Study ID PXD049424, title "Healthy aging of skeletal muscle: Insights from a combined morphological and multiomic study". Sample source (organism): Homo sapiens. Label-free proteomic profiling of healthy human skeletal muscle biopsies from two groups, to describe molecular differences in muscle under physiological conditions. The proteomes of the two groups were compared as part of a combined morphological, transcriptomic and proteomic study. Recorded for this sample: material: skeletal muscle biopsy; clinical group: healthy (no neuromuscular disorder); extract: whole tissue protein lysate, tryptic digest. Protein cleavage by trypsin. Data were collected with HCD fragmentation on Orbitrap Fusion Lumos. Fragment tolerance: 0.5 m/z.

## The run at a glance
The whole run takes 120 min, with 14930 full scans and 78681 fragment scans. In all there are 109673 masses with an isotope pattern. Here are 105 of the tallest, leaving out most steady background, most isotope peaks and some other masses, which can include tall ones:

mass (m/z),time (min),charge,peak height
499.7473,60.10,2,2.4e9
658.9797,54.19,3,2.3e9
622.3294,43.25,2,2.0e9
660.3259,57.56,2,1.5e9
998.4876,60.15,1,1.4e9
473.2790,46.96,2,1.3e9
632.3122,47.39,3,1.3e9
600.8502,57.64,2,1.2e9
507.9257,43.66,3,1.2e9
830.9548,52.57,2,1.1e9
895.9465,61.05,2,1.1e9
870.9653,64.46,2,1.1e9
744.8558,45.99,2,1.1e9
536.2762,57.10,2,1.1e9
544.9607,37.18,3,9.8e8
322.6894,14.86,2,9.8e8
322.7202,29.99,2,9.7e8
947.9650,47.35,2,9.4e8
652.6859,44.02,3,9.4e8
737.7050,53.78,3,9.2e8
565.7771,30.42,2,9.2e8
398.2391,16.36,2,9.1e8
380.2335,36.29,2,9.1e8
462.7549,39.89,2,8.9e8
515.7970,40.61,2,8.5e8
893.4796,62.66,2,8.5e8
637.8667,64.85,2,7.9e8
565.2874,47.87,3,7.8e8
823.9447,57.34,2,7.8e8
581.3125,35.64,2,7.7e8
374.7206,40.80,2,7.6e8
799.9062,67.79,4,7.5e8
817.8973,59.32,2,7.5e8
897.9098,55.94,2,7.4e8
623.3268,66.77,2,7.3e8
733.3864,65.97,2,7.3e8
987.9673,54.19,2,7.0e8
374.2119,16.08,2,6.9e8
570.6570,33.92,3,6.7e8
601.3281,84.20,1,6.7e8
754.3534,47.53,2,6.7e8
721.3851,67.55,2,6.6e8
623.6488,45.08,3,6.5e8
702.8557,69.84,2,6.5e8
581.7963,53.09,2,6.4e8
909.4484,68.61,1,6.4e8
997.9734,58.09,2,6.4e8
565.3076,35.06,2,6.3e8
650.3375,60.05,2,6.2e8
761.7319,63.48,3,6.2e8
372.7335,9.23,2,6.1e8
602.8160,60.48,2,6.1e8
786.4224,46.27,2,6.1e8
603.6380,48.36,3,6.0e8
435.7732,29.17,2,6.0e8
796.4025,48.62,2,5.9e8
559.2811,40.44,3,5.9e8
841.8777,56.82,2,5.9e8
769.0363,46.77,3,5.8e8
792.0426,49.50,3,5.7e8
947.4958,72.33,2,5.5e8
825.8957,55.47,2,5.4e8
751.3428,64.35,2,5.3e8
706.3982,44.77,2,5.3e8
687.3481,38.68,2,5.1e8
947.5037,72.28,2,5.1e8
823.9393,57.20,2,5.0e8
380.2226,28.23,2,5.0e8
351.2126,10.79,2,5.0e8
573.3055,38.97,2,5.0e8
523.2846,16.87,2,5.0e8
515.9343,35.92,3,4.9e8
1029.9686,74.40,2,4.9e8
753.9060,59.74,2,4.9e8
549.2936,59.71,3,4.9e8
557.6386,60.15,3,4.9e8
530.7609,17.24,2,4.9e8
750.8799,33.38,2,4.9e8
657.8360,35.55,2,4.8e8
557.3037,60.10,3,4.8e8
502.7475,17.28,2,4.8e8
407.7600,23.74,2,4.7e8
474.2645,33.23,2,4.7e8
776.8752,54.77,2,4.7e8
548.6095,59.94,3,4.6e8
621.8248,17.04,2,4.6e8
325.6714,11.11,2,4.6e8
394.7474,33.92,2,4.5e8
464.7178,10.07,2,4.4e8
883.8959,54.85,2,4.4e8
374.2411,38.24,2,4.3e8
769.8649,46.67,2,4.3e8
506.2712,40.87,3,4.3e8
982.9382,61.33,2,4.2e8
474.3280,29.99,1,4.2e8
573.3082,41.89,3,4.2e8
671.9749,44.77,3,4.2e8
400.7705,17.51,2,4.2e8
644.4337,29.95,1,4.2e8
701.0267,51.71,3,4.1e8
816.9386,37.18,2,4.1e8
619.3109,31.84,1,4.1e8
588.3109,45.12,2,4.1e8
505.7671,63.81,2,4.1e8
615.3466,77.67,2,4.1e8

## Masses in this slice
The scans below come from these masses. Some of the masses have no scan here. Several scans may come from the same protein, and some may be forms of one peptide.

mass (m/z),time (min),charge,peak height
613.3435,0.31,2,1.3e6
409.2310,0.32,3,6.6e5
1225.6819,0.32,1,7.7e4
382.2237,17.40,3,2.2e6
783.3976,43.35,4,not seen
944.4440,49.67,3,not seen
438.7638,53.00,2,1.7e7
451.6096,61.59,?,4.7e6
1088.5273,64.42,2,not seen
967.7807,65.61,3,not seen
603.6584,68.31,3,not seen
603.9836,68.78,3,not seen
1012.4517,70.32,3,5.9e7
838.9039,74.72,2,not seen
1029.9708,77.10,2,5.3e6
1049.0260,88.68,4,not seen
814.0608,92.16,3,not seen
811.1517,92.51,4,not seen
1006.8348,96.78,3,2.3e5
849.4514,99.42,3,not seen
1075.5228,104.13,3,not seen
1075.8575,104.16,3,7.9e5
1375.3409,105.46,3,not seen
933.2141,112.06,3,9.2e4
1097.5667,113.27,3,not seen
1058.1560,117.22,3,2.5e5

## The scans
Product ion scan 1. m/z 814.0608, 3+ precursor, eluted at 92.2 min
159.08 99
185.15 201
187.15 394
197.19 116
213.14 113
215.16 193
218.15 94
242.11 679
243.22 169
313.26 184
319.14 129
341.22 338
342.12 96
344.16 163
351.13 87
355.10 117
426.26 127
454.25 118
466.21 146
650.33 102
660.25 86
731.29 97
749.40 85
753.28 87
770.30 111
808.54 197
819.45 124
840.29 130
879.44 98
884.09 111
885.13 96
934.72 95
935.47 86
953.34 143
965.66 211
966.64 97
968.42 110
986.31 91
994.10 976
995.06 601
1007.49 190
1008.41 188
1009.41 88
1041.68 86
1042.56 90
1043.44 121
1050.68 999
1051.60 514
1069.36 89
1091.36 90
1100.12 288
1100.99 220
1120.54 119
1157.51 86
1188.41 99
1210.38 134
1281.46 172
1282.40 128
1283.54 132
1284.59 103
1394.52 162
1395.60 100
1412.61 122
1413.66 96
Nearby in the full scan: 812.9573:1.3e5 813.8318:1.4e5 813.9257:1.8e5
Potential peptides: no confident match

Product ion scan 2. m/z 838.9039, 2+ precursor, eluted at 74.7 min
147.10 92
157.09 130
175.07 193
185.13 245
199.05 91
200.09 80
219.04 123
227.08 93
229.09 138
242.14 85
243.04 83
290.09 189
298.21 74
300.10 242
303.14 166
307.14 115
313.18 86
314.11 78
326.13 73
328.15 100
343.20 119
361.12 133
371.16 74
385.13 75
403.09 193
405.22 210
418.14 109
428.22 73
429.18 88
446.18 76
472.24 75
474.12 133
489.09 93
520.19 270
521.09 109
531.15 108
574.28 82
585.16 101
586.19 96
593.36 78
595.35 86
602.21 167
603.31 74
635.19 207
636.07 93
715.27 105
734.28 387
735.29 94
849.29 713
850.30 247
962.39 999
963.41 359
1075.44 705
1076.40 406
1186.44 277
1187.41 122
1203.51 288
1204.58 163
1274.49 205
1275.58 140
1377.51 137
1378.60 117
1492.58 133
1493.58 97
Potential peptides: {"LADCAQLLDVDDMVR": "99%"}
From: Smoothelin-like protein 1 (SMTNL1, A8MU46)
Ion assignments: y1 175.07, y3 405.22, y4 520.19, y5 635.19, y6 734.28, y7 849.29, y8 962.39, y9 1075.44, y10 1203.51, y11 1274.49, y12 1377.51, y13 1492.58, b2 185.13, b3 300.10, b4 403.09, b5 474.12, b6 602.21, b7 715.27, y10-18^2 593.36, b4-18 385.13, b6-17 585.16, a2 157.09, a5 446.18, a6 574.28, y4 isotope 521.09, b6 isotope 603.31, y5 isotope 636.07, y6 isotope 735.29, y7 isotope 850.30, y8 isotope 963.41, y9 isotope 1076.40, y10 isotope 1204.58, y11 isotope 1275.58, y12 isotope 1378.60, y13 isotope 1493.58

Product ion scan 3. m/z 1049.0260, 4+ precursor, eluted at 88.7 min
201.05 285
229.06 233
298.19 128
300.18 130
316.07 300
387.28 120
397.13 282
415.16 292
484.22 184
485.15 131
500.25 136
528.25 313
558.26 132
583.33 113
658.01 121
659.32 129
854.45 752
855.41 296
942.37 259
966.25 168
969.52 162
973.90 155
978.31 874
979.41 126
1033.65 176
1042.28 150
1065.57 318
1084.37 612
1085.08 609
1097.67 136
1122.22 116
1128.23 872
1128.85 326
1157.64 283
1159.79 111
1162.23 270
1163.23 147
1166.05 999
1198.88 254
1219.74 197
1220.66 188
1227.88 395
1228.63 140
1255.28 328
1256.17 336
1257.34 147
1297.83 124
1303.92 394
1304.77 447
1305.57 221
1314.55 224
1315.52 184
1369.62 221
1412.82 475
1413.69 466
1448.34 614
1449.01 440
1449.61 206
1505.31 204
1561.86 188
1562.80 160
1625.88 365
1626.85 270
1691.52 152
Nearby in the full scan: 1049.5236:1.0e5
Potential peptides: {"LGIPMSVLMGANIASEVADEKFC[Carbamidomethyl]ETTIGC[Carbamidomethyl]KDPAQGQLLK at M+1": "85%", "something else": "15%"}
From: Glycerol-3-phosphate dehydrogenase [NAD(+)], cytoplasmic (GPD1, P21695)
Ion assignments: y5 558.26, y8 854.45, y9 969.52, y12 1314.55, y12^2 658.01, y18^2 1033.65, y20^2 1162.23, y21^2 1219.74, y22^2 1255.28, y23^2 1304.77, y24^2 1369.62, y25^2 1412.82, y26^2 1448.34, y28^2 1561.86, y29^3 1065.57, y30^2 1625.88, y30^3 1084.37, y31^2 1691.52, y31^3 1128.23, y32^3 1166.05, y33^3 1198.88, y34^3 1227.88, y36^3 1303.92, b6^2 300.18, b22-18^2 1128.85, y4-17 or a5 484.22, b9 or y25^3 942.37, y10 or y19^2 1097.67, y8 isotope 855.41, y12 isotope 1315.52

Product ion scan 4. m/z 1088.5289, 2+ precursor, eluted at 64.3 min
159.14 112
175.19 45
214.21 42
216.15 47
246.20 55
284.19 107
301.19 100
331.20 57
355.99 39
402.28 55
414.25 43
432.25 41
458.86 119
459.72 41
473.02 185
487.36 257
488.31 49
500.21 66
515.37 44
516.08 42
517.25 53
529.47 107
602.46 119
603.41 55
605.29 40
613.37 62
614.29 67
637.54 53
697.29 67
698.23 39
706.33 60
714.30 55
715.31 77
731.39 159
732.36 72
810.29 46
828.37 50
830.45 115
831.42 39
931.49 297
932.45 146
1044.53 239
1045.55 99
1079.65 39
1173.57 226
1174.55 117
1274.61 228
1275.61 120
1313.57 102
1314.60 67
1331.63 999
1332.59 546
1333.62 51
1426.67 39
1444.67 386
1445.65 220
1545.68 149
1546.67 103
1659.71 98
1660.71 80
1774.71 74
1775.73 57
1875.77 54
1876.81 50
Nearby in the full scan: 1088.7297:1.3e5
Potential peptides: {"WNTDNTLGTEITVEDQLAR": "99%"}
From: Non-selective voltage-gated ion channel VDAC1 (VDAC1, P21796)
Ion assignments: y1 175.19, y2 246.20, y4 487.36, y5 602.46, y6 731.39, y7 830.45, y8 931.49, y9 1044.53, y10 1173.57, y11 1274.61, y12 1331.63, y13 1444.67, y14 1545.68, y15 1659.71, y16 1774.71, y17 1875.77, b2 301.19, b3 402.28, b4 517.25, y12-18 1313.57, y13-18 1426.67, b2-17 284.19, b4-17 500.21, b5-17 614.29, b6-17 715.31, b7-17 828.37, p-18^2 1079.65, y4 isotope 488.31, y5 isotope 603.41, y7 isotope 831.42, y8 isotope 932.45, y9 isotope 1045.55, y10 isotope 1174.55, y11 isotope 1275.61, y12 isotope 1332.59, y14 isotope 1546.67, y15 isotope 1660.71, y16 isotope 1775.73, y17 isotope 1876.81

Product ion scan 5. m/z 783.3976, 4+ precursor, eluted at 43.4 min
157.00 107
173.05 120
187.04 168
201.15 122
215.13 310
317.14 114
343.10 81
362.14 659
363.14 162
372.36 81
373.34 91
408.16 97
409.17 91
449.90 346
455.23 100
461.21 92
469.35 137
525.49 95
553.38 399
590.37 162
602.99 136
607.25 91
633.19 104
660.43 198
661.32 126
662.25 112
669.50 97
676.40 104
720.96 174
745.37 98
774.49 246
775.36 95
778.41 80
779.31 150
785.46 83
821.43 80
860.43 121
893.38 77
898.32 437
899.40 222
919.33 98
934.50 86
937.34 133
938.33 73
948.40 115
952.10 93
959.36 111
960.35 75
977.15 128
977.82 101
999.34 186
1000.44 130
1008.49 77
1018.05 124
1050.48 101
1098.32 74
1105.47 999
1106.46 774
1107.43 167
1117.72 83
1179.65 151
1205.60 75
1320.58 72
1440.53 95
Potential peptides: {"ALSDHHIYLEGTLLKPN[Ammonia-loss]M[Oxidation]VTPGHAC[Carbamidomethyl]TQK": "25%", "ALSDHHIYLEGTLLKP[Oxidation]N[Ammonia-loss]MVTPGHAC[Carbamidomethyl]TQK": "10%", "something else": "65%"}
Positional isomers that this scan does not fully resolve.
From: Fructose-bisphosphate aldolase A (ALDOA, P04075), if the peptide is right
Ion assignments, assuming the first: y5 607.25, y8 898.32, y8^2 449.90, y9 999.34, y10 1098.32, b7 774.49, b8 937.34, b8^2 469.35, b9 1050.48, b12^2 669.50, b20^3 745.37, b12-17 1320.58, b17-18^2 934.50, a2 157.00, b10^2 or y5-17 590.37, b8-18 or b25^3 919.33, b7 isotope 775.36, y8 isotope 899.40, b8 isotope 938.33, y9 isotope 1000.44

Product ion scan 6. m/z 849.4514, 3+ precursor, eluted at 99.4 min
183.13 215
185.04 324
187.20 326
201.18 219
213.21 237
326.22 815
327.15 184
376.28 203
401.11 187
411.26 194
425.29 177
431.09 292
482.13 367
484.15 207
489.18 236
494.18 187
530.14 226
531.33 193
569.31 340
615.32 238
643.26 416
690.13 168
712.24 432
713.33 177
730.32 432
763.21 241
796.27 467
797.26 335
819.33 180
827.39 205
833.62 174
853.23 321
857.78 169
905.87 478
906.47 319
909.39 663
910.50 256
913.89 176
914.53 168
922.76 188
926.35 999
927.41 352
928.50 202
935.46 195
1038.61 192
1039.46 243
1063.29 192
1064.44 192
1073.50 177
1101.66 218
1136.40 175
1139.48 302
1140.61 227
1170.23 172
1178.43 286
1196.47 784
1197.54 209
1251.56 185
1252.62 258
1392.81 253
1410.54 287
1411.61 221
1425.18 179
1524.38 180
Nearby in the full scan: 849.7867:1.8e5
Potential peptides: {"PGFVELSPVPIDVGTEINLSFSTK": "99%"}
From: Laminin subunit alpha-2 (LAMA2, P24043)
Ion assignments: y4 482.13, y5 569.31, y7 796.27, y8 909.39, y10 1139.48, y11 1196.47, y13 1410.54, y20^2 1073.50, b4 401.11, b4^2 201.18, b5 530.14, b6 643.26, b7 730.32, b8 827.39, b9 926.35, b11 1136.40, b12 1251.56, b16^2 819.33, y11-18 1178.43, y20-18^2 1064.44, b7-18 712.24, b7-18 isotope 713.33, y8 isotope 910.50, b9 isotope 927.41, y10 isotope 1140.61, y11 isotope 1197.54, y13 isotope 1411.61

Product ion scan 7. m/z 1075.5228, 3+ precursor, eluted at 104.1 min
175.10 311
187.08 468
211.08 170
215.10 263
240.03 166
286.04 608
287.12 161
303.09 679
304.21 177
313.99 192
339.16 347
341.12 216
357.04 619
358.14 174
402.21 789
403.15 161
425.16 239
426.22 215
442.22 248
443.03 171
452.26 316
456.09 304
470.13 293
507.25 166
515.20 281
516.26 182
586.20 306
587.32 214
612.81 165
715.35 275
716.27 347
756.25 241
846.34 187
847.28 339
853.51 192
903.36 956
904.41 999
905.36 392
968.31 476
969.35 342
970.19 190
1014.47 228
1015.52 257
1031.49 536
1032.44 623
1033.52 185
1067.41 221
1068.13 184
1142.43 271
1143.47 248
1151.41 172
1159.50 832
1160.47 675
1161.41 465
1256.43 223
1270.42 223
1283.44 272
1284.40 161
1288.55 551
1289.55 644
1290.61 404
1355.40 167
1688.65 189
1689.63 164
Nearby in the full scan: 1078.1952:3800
Potential peptides: {"TLAALPDQDSFYDVTDALEQQGMEALVQR": "99%"}
From: FH1/FH2 domain-containing protein 1 (FHOD1, Q9Y613)
Ion assignments: y1 175.10, y2 303.09, y3 402.21, y4 515.20, y5 586.20, y6 715.35, y7 846.34, y8 903.36, y9 1031.49, y11 1288.55, y15 1688.65, b2 215.10, b3 286.04, b4 357.04, b5 470.13, b25^2 1355.40, y9-17 1014.47, b4-18 339.16, a2 187.08, a5 442.22, y8^2 or b5-18 452.26, b11-17 or y10-17 1142.43, y10 or b11 1159.50, b4 isotope 358.14, y3 isotope 403.15, y15 isotope 1689.63

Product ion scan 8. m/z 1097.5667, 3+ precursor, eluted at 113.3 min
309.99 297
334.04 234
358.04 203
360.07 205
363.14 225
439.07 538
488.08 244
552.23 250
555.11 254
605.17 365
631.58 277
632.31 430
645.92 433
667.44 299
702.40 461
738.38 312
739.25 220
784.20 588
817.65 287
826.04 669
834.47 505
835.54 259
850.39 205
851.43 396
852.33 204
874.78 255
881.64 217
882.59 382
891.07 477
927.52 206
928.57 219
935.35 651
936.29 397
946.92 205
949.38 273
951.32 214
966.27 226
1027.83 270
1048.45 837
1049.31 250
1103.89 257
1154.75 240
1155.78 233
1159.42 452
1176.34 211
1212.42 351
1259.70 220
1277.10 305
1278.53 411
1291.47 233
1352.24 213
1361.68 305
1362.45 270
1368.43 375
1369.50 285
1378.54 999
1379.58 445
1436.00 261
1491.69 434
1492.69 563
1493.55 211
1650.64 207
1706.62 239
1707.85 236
Potential peptides: {"QPTELDALVFGHLYTILTTQLTNDELSEK at M+1": "40%", "QPTELDALVFGHLYTILTTQ[Deamidated]LTNDELSEK": "30%", "QPTELDALVFGHLYTILTTQLTN[Deamidated]DELSEK": "10%", "something else": "20%"}
From: Metaxin-2 (MTX2, O75431), if the peptide is right
Ion assignments, assuming the first: y3 363.14, y5 605.17, y8 935.35, y9 1048.45, y12 1378.54, y13 1491.69, y24^2 1361.68, y24-18^2 1352.24, b3-17 309.99, b5-17 552.23, b8-18 850.39, b9-18 949.38, b12-17 1291.47, b16-18^2 891.07, y7 or b15-18^2 834.47, y8 isotope 936.29, y9 isotope 1049.31, y12 isotope 1379.58

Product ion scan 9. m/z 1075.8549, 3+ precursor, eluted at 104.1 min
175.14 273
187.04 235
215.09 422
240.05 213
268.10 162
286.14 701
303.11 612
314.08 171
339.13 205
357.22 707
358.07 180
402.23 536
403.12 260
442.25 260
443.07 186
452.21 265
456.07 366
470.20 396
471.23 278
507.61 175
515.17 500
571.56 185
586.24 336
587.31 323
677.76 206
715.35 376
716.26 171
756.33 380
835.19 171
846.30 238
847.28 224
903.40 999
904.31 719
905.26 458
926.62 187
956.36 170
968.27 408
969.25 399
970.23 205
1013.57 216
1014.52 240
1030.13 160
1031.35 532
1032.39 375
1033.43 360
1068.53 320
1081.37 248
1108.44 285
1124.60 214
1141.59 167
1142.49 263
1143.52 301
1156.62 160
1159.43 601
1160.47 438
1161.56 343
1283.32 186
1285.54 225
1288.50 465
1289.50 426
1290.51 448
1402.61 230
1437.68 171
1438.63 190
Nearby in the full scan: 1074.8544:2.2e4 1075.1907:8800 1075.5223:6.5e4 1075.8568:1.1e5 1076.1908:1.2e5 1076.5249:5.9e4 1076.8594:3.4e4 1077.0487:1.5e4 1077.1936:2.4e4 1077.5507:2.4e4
Potential peptides: {"TLAALPDQDSFYDVTDALEQQGMEALVQR at M+1": "80%", "TLAALPDQ[Deamidated]DSFYDVTDALEQQGMEALVQR": "5%", "something else": "15%"}
The 1 Da shift has two readings: isotope or deamidation.
From: FH1/FH2 domain-containing protein 1 (FHOD1, Q9Y613)
Ion assignments, assuming the first: y1 175.14, y2 303.11, y3 402.23, y4 515.17, y5 586.24, y6 715.35, y7 846.30, y8 903.40, y9 1031.35, y11 1288.50, b2 215.09, b3 286.14, b4 357.22, b5 470.20, b13 1437.68, y9-18 1013.57, y9-17 1014.52, b3-18 268.10, b4-18 339.13, a2 187.04, a5 442.25, b5-18 or y8^2 452.21, b11-17 or y10-17 1142.49, y10 or b11 1159.43, b4 isotope 358.07, y6 isotope 716.26, y8 isotope 904.31, y9 isotope 1032.39, y11 isotope 1289.50, b13 isotope 1438.63

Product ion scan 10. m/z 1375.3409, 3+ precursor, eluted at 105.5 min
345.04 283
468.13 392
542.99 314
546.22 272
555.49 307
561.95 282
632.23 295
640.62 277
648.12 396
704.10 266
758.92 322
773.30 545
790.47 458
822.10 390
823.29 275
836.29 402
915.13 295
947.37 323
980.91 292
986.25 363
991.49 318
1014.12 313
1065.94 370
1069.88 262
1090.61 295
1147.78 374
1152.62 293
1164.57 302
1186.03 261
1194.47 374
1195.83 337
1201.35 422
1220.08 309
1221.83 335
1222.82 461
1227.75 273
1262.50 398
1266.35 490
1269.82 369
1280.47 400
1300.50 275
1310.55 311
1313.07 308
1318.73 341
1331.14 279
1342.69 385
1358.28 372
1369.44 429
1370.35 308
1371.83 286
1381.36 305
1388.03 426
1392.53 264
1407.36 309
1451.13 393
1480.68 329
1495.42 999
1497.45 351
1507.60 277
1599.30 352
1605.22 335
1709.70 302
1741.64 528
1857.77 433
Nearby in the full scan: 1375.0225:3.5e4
Potential peptides: {"VFYHLGAFEESLNYALGAGDLFNVNDNSEYVETIIAK at M+1": "70%", "VFYHLGAFEESLNYALGAGDLFN[Deamidated]VNDNSEYVETIIAK": "10%", "something else": "20%"}
From: 26S proteasome non-ATPase regulatory subunit 1 (PSMD1, Q99460), if the peptide is right
Ion assignments, assuming the first: y7 773.30, y10 1152.62, y11 1266.35, y12 1381.36, y13 1495.42, y34^2 1857.77, b8^2 468.13, b11 1280.47, b11^2 640.62, b13 1507.60, b15 1741.64, b25^2 1371.83, a5 632.23

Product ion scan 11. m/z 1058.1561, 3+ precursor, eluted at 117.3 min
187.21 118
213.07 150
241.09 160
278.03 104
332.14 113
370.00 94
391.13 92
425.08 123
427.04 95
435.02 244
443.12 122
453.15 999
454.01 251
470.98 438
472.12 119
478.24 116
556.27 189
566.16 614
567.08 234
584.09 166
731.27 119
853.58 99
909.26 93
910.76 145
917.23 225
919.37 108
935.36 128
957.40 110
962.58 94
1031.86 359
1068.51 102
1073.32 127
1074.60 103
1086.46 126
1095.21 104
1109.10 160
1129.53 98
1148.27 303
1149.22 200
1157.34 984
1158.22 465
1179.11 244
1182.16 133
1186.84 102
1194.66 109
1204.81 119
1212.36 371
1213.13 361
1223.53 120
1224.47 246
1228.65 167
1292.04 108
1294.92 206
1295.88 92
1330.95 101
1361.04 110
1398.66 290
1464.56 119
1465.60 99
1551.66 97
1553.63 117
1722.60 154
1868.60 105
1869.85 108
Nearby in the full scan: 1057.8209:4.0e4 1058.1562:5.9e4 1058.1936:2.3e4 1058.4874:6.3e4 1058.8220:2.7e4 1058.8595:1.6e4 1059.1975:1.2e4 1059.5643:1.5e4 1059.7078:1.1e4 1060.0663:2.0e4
Potential peptides: none found

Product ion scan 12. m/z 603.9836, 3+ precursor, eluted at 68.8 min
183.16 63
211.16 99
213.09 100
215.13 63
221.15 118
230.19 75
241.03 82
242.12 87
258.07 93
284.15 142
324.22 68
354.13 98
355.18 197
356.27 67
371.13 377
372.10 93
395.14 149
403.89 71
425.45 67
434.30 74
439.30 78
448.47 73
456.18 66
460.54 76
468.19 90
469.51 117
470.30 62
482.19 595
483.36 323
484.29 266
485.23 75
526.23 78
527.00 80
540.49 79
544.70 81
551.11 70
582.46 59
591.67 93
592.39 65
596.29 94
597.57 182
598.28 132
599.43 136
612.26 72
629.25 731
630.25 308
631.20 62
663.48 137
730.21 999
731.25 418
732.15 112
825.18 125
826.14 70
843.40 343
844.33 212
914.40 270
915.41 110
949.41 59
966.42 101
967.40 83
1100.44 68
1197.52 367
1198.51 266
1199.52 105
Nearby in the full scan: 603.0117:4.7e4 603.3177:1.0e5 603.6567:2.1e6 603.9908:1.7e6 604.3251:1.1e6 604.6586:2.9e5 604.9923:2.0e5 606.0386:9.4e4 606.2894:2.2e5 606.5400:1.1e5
Potential peptides: {"C[Carbamidomethyl]PLLKPWALTFSYGR at M+1": "30%", "something else": "70%"}
From: Fructose-bisphosphate aldolase A (ALDOA, P04075), if the peptide is right
Ion assignments: y3 395.14, y4 482.19, y5 629.25, y6 730.21, y7 843.40, y8 914.40, y9 1100.44, y10 1197.52, y10^2 599.43, y11^2 663.48, y14^2 825.18, b2 258.07, b3 371.13, b6^2 355.18, b8 966.42, b9^2 540.49, y2-17 215.13, b7-18^2 439.30, b8-17 949.41, a2 230.19, a4 456.18, p-18^3 597.57, b3 isotope 372.10, y5 isotope 630.25, y6 isotope 731.25, y7 isotope 844.33, y8 isotope 915.41, y10 isotope 1198.51

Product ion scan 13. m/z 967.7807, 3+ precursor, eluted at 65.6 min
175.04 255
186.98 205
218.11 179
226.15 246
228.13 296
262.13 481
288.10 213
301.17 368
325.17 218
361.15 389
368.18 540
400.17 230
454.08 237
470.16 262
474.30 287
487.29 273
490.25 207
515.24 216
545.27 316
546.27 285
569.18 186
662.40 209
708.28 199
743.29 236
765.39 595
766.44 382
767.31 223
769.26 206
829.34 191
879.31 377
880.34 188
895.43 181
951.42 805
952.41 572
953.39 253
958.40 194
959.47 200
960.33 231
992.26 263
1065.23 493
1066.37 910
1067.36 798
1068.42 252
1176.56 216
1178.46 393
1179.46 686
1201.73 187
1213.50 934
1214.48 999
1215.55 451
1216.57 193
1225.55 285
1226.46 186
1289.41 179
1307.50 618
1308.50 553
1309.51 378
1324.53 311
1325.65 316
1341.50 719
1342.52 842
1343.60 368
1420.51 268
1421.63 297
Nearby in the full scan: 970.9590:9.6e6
Potential peptides: {"GC[Carbamidomethyl]TVSPQVEDSEGTIQFDGEGYALVSR": "99%"}
From: Laminin subunit alpha-2 (LAMA2, P24043)
Ion assignments: y1 175.04, y2 262.13, y3 361.15, y4 474.30, y5 545.27, y6 708.28, y7 765.39, y9 951.42, y10 1066.37, y11 1213.50, y12 1341.50, y25^2 1342.52, b2 218.11, b8 829.34, b9 958.40, b12 1289.41, b22^2 1179.46, b23^2 1214.48, y12-17 1324.53, b4-18 400.17, y7 isotope 766.44, y9 isotope 952.41, y12-17 isotope 1325.65

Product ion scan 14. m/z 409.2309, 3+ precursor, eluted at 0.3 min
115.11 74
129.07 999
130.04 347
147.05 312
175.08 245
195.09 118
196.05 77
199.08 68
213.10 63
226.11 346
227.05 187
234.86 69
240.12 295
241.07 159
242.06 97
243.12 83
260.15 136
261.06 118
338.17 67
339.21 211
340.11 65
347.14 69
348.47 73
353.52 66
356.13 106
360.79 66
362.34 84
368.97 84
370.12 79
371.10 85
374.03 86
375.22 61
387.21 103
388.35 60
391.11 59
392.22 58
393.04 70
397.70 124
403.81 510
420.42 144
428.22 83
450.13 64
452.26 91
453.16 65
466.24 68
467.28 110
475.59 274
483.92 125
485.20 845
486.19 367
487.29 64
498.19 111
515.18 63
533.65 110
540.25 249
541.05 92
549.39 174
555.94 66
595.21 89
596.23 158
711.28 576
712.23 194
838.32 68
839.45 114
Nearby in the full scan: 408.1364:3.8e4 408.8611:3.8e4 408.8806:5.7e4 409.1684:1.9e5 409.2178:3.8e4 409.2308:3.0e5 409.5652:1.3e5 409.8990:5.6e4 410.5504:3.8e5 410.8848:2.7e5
Potential peptides: {"KEEKPEPQIK": "99%"}
From: Triadin (TRDN, Q13061)
Ion assignments: y1 147.05, y2 260.15, y4 485.20, y6 711.28, y6^2 356.13, y7 839.45, y7^2 420.42, y9^2 549.39, b3 387.21, b4 515.18, b7 838.32, b8^2 483.92, y1-18 129.07, y4-18 467.28, y6-18^2 347.14, b2-18 240.12, b4-17 498.19, b6-18^2 362.34, b6^2 or y3-17 371.10, b9^2 or y9-18^2 540.25, y4 isotope 486.19, y6 isotope 712.23

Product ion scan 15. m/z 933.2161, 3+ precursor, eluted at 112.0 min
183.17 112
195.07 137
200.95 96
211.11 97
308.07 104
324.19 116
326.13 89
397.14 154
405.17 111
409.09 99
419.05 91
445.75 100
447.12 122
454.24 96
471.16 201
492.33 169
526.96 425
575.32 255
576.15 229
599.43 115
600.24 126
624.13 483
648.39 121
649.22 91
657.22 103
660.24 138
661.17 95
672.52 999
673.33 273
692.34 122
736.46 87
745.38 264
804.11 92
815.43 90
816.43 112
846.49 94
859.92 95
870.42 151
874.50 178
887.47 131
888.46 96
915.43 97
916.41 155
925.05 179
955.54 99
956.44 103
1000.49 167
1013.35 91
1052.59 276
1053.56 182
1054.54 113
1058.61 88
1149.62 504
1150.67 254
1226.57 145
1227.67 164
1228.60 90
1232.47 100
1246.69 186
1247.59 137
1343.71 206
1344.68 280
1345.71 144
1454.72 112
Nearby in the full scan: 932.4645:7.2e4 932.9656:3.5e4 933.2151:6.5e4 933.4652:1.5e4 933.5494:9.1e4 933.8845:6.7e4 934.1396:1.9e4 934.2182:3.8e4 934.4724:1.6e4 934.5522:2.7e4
Potential peptides: {"DIPAPSPPLPLLSGVPPPPPLPPPPPIK": "90%"}
From: FH1/FH2 domain-containing protein 1 (FHOD1, Q9Y613)
Ion assignments: y4 454.24, y6 648.39, y7 745.38, y9 955.54, y10 1052.59, y10^2 526.96, y11 1149.62, y11^2 575.32, y12 1246.69, y12^2 624.13, y13 1343.71, y13^2 672.52, b3 326.13, b4 397.14, b15 1454.72, y25-18^2 1227.67, b3-18 308.07, b7-18 660.24, b9-18 870.42, y10 isotope 1053.56, y11 isotope 1150.67, y12 isotope 1247.59

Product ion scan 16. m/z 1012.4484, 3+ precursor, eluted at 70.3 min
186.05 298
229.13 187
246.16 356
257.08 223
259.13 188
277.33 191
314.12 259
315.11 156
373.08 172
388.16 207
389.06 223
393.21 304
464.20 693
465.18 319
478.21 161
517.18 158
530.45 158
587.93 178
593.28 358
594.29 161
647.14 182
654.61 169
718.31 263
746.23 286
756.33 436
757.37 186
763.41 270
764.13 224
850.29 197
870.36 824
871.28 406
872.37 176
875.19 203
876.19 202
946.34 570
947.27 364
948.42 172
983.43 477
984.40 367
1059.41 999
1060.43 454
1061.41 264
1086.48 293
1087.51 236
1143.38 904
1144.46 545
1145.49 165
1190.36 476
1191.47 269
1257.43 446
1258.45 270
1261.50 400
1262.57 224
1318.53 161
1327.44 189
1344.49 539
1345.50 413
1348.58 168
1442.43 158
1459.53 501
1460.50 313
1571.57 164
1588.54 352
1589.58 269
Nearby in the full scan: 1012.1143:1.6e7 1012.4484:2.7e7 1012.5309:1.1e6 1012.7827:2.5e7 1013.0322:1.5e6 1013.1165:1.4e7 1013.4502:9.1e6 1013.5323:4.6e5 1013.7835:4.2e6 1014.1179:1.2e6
Potential peptides: {"GAFLKRAAGGGDAGDDDDAGGC[Carbamidomethyl]GDAGAGGAVNGR": "60%", "something else": "40%"}
From: B-cell lymphoma/leukemia 11B (BCL11B, Q9C0K0), if the peptide is right
Ion assignments: b4 389.06, b5 517.18, b7^2 373.08, b15 1344.49, b16 1459.53, b19^3 587.93, b15 isotope 1345.50, b16 isotope 1460.50

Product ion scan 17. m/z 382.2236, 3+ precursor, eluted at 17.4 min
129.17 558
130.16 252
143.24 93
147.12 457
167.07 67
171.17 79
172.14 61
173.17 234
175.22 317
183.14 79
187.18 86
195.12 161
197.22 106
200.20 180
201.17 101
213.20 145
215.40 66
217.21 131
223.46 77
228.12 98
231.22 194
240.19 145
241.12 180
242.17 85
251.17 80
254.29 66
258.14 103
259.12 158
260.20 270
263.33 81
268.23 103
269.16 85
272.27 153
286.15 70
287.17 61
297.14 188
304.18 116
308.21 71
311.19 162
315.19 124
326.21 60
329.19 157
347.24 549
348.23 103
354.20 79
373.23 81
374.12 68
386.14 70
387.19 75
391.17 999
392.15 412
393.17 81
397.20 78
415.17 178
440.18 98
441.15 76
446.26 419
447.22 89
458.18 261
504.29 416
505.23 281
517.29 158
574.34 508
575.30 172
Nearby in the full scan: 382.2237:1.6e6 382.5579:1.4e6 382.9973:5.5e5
Potential peptides: {"AKEEIGAVSIK": "99%"}
From: Triadin (TRDN, Q13061)
Ion assignments: y1 147.12, y2 260.20, y3 347.24, y4 446.26, y5 517.29, y5^2 259.12, y6 574.34, b2 200.20, b3 329.19, b4 458.18, b5^2 286.15, y1-18 129.17, b2-17 183.14, b3-18 311.19, b4-18 440.18, y4 isotope 447.22, y6 isotope 575.30

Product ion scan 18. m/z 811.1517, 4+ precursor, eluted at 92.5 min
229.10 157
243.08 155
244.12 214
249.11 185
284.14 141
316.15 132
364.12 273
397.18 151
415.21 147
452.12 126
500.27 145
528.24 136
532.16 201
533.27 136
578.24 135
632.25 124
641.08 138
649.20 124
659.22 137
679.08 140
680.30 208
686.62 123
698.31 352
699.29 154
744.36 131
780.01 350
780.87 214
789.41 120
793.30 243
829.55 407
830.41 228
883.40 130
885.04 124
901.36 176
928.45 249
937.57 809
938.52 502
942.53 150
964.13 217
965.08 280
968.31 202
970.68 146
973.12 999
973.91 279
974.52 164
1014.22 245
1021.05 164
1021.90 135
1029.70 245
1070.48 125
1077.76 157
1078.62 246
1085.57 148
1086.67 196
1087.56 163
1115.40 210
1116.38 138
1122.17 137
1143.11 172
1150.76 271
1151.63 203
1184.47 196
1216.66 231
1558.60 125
Potential peptides: {"LGIPMSVLMGANIASEVADEKFC[Carbamidomethyl]ETTIGC[Carbamidomethyl]K": "90%"}
From: Glycerol-3-phosphate dehydrogenase [NAD(+)], cytoplasmic (GPD1, P21695)
Ion assignments: y3 364.12, y5 578.24, y6 679.08, y8 968.31, y9 1115.40, y12^2 744.36, y13 1558.60, y13^2 780.01, y14^2 829.55, y16^2 937.57, y17^2 973.12, y18^2 1029.70, y19^2 1086.67, y20^2 1122.17, y21^2 1150.76, b3 284.14, b7 698.31, b9 942.53, b11 1070.48, b12 1184.47, y16-18^2 928.45, b7-18 680.30, y17^3 or b13^2 649.20, b16^2 or b8-18 793.30, b7 isotope 699.29, y9 isotope 1116.38

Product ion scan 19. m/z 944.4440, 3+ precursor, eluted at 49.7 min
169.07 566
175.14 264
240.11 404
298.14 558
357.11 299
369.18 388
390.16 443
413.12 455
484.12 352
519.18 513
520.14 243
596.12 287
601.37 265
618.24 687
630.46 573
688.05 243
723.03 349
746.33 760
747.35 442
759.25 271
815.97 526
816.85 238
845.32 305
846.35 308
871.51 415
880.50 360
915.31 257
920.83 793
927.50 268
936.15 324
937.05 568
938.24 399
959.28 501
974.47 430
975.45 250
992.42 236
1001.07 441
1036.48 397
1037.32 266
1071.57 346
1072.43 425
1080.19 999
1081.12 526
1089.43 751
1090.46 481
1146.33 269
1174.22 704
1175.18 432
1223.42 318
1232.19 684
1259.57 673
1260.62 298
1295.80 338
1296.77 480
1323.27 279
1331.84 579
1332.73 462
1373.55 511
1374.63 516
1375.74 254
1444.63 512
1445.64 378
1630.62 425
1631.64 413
Potential peptides: {"APAEDGMSAELQGEANGLDEVKVESQR at M+1": "55%", "APAEDGMSAELQGEAN[Deamidated]GLDEVKVESQR": "30%"}
From: Smoothelin-like protein 1 (SMTNL1, A8MU46)
Ion assignments, assuming the first: y1 175.14, y3 390.16, y4 519.18, y5 618.24, y6 746.33, y7 845.32, y8 974.47, y9 1089.43, y11 1259.57, y11^2 630.46, y12 1373.55, y13 1444.63, y13^2 723.03, y15 1630.62, y15^2 815.97, y18^2 1001.07, y19^2 1036.48, y20^2 1080.19, y22^2 1174.22, y25^2 1331.84, b2 169.07, b3 240.11, b4 369.18, b5 484.12, b8 759.25, b10 959.28, b11 1072.43, b18^2 871.51, y17-18^2 927.50, y25-17^2 1323.27, y18-17^2 or y18-18^2 992.42, y6 isotope 747.35, y8 isotope 975.45, y9 isotope 1090.46, y11 isotope 1260.62, y12 isotope 1374.63, y13 isotope 1445.64, y15 isotope 1631.64

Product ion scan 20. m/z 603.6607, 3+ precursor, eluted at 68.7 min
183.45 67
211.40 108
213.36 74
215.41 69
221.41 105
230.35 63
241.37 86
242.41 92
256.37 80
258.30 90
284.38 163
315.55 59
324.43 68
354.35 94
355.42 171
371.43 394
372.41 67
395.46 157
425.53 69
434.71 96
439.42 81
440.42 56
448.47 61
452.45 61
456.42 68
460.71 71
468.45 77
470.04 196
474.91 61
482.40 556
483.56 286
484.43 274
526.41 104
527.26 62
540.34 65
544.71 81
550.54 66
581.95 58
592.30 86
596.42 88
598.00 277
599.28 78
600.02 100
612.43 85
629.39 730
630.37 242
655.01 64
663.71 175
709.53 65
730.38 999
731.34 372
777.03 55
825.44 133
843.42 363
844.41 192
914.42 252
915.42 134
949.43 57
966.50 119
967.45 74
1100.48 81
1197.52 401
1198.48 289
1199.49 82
Potential peptides: {"C[Carbamidomethyl]PLLKPWALTFSYGR": "90%"}
From: Fructose-bisphosphate aldolase A (ALDOA, P04075)
Ion assignments: y3 395.46, y4 482.40, y5 629.39, y6 730.38, y7 843.42, y8 914.42, y9 1100.48, y10 1197.52, y10^2 599.28, y11^2 663.71, b2 258.30, b3 371.43, b5 612.43, b6 709.53, b6^2 355.42, b7^2 448.47, b8 966.50, b9^2 540.34, b7-18^2 439.42, b10-18^2 581.95, y14^2 or y7-18 825.44, p-18^3 598.00, b3 isotope 372.41, y5 isotope 630.37, y6 isotope 731.34, y7 isotope 844.41, y8 isotope 915.42, b8 isotope 967.45, y10 isotope 1198.48

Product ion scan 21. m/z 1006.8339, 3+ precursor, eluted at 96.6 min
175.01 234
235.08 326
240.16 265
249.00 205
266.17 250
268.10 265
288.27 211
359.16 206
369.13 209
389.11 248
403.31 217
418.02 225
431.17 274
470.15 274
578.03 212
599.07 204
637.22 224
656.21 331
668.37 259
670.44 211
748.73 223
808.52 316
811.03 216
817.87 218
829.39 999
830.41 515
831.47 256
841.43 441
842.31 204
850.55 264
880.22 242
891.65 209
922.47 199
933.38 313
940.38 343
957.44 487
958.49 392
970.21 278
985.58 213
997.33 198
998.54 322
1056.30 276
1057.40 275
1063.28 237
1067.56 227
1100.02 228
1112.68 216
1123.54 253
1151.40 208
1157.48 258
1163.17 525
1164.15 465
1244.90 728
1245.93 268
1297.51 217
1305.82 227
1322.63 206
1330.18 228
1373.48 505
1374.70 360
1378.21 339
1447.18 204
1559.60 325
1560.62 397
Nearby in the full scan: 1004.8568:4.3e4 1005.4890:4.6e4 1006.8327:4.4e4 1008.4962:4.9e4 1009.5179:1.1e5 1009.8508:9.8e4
Potential peptides: {"DFPGIYTTINAHQWSETVQPIMEALR at M+1": "85%", "something else": "15%"}
From: COP9 signalosome complex subunit 8 (COPS8, Q99627)
Ion assignments: y1 175.01, y2 288.27, y3 359.16, y7 829.39, y8 957.44, y9 1056.30, y10 1157.48, y12 1373.48, y13 1559.60, y19^2 1112.68, y20^2 1163.17, y21^2 1244.90, y24^2 1378.21, y4-18 470.15, a2 235.08, y7 isotope 830.41

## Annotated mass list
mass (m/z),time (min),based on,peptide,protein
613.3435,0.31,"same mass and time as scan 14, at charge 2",KEEKPEPQIK,TRDN
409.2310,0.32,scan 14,KEEKPEPQIK,TRDN
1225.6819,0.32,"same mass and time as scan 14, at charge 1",KEEKPEPQIK,TRDN
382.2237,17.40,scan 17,AKEEIGAVSIK,TRDN
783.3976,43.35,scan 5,ALSDHHIYLEGTLLKPN[Ammonia-loss]M[Oxidation]VTPGHAC[Carbamidomethyl]TQK (only a guess),"ALDOA, if the peptide is right"
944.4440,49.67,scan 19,APAEDGMSAELQGEANGLDEVKVESQR at M+1 (modification uncertain),SMTNL1
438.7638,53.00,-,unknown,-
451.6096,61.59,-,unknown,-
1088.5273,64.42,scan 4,WNTDNTLGTEITVEDQLAR,VDAC1
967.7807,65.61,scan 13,GC[Carbamidomethyl]TVSPQVEDSEGTIQFDGEGYALVSR,LAMA2
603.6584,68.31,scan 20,C[Carbamidomethyl]PLLKPWALTFSYGR,ALDOA
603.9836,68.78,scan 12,C[Carbamidomethyl]PLLKPWALTFSYGR at M+1 (only a guess),"ALDOA, if the peptide is right"
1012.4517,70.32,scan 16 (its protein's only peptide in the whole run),GAFLKRAAGGGDAGDDDDAGGC[Carbamidomethyl]GDAGAGGAVNGR (uncertain),"BCL11B, if the peptide is right (rests on one peptide)"
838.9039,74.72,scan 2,LADCAQLLDVDDMVR,SMTNL1
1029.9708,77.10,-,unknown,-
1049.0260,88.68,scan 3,LGIPMSVLMGANIASEVADEKFC[Carbamidomethyl]ETTIGC[Carbamidomethyl]KDPAQGQLLK at M+1,GPD1
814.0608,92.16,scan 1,unknown,-
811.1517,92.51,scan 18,LGIPMSVLMGANIASEVADEKFC[Carbamidomethyl]ETTIGC[Carbamidomethyl]K,GPD1
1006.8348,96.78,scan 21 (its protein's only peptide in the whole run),DFPGIYTTINAHQWSETVQPIMEALR at M+1,COPS8 (rests on one peptide)
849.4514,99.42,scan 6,PGFVELSPVPIDVGTEINLSFSTK,LAMA2
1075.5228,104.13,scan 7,TLAALPDQDSFYDVTDALEQQGMEALVQR,FHOD1
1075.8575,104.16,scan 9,TLAALPDQDSFYDVTDALEQQGMEALVQR at M+1 (uncertain),FHOD1
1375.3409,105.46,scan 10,VFYHLGAFEESLNYALGAGDLFNVNDNSEYVETIIAK at M+1 (uncertain),"PSMD1, if the peptide is right"
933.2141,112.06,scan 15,DIPAPSPPLPLLSGVPPPPPLPPPPPIK,FHOD1
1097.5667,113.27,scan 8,QPTELDALVFGHLYTILTTQLTNDELSEK at M+1 (only a guess),"MTX2, if the peptide is right"
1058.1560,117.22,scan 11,unknown,-

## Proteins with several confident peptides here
- Scans 2 and 19: 2 peptides of Smoothelin-like protein 1 (SMTNL1, A8MU46). These scans cover residues 56-82 and 449-463 of its 494 residues.
- Scans 3 and 18: 2 peptides of Glycerol-3-phosphate dehydrogenase [NAD(+)], cytoplasmic (GPD1, P21695). These scans cover residues 140-178 of its 349 residues.
- Scans 6 and 13: 2 peptides of Laminin subunit alpha-2 (LAMA2, P24043). These scans cover residues 2327-2353 and 2534-2557 of its 3122 residues.
- Scans 7, 9 and 15: 2 peptides of FH1/FH2 domain-containing protein 1 (FHOD1, Q9Y613). These scans cover residues 284-312 and 568-595 of its 1164 residues.
- Scans 14 and 17: 2 peptides of Triadin (TRDN, Q13061). These scans cover residues 429-439 and 518-527 of its 729 residues.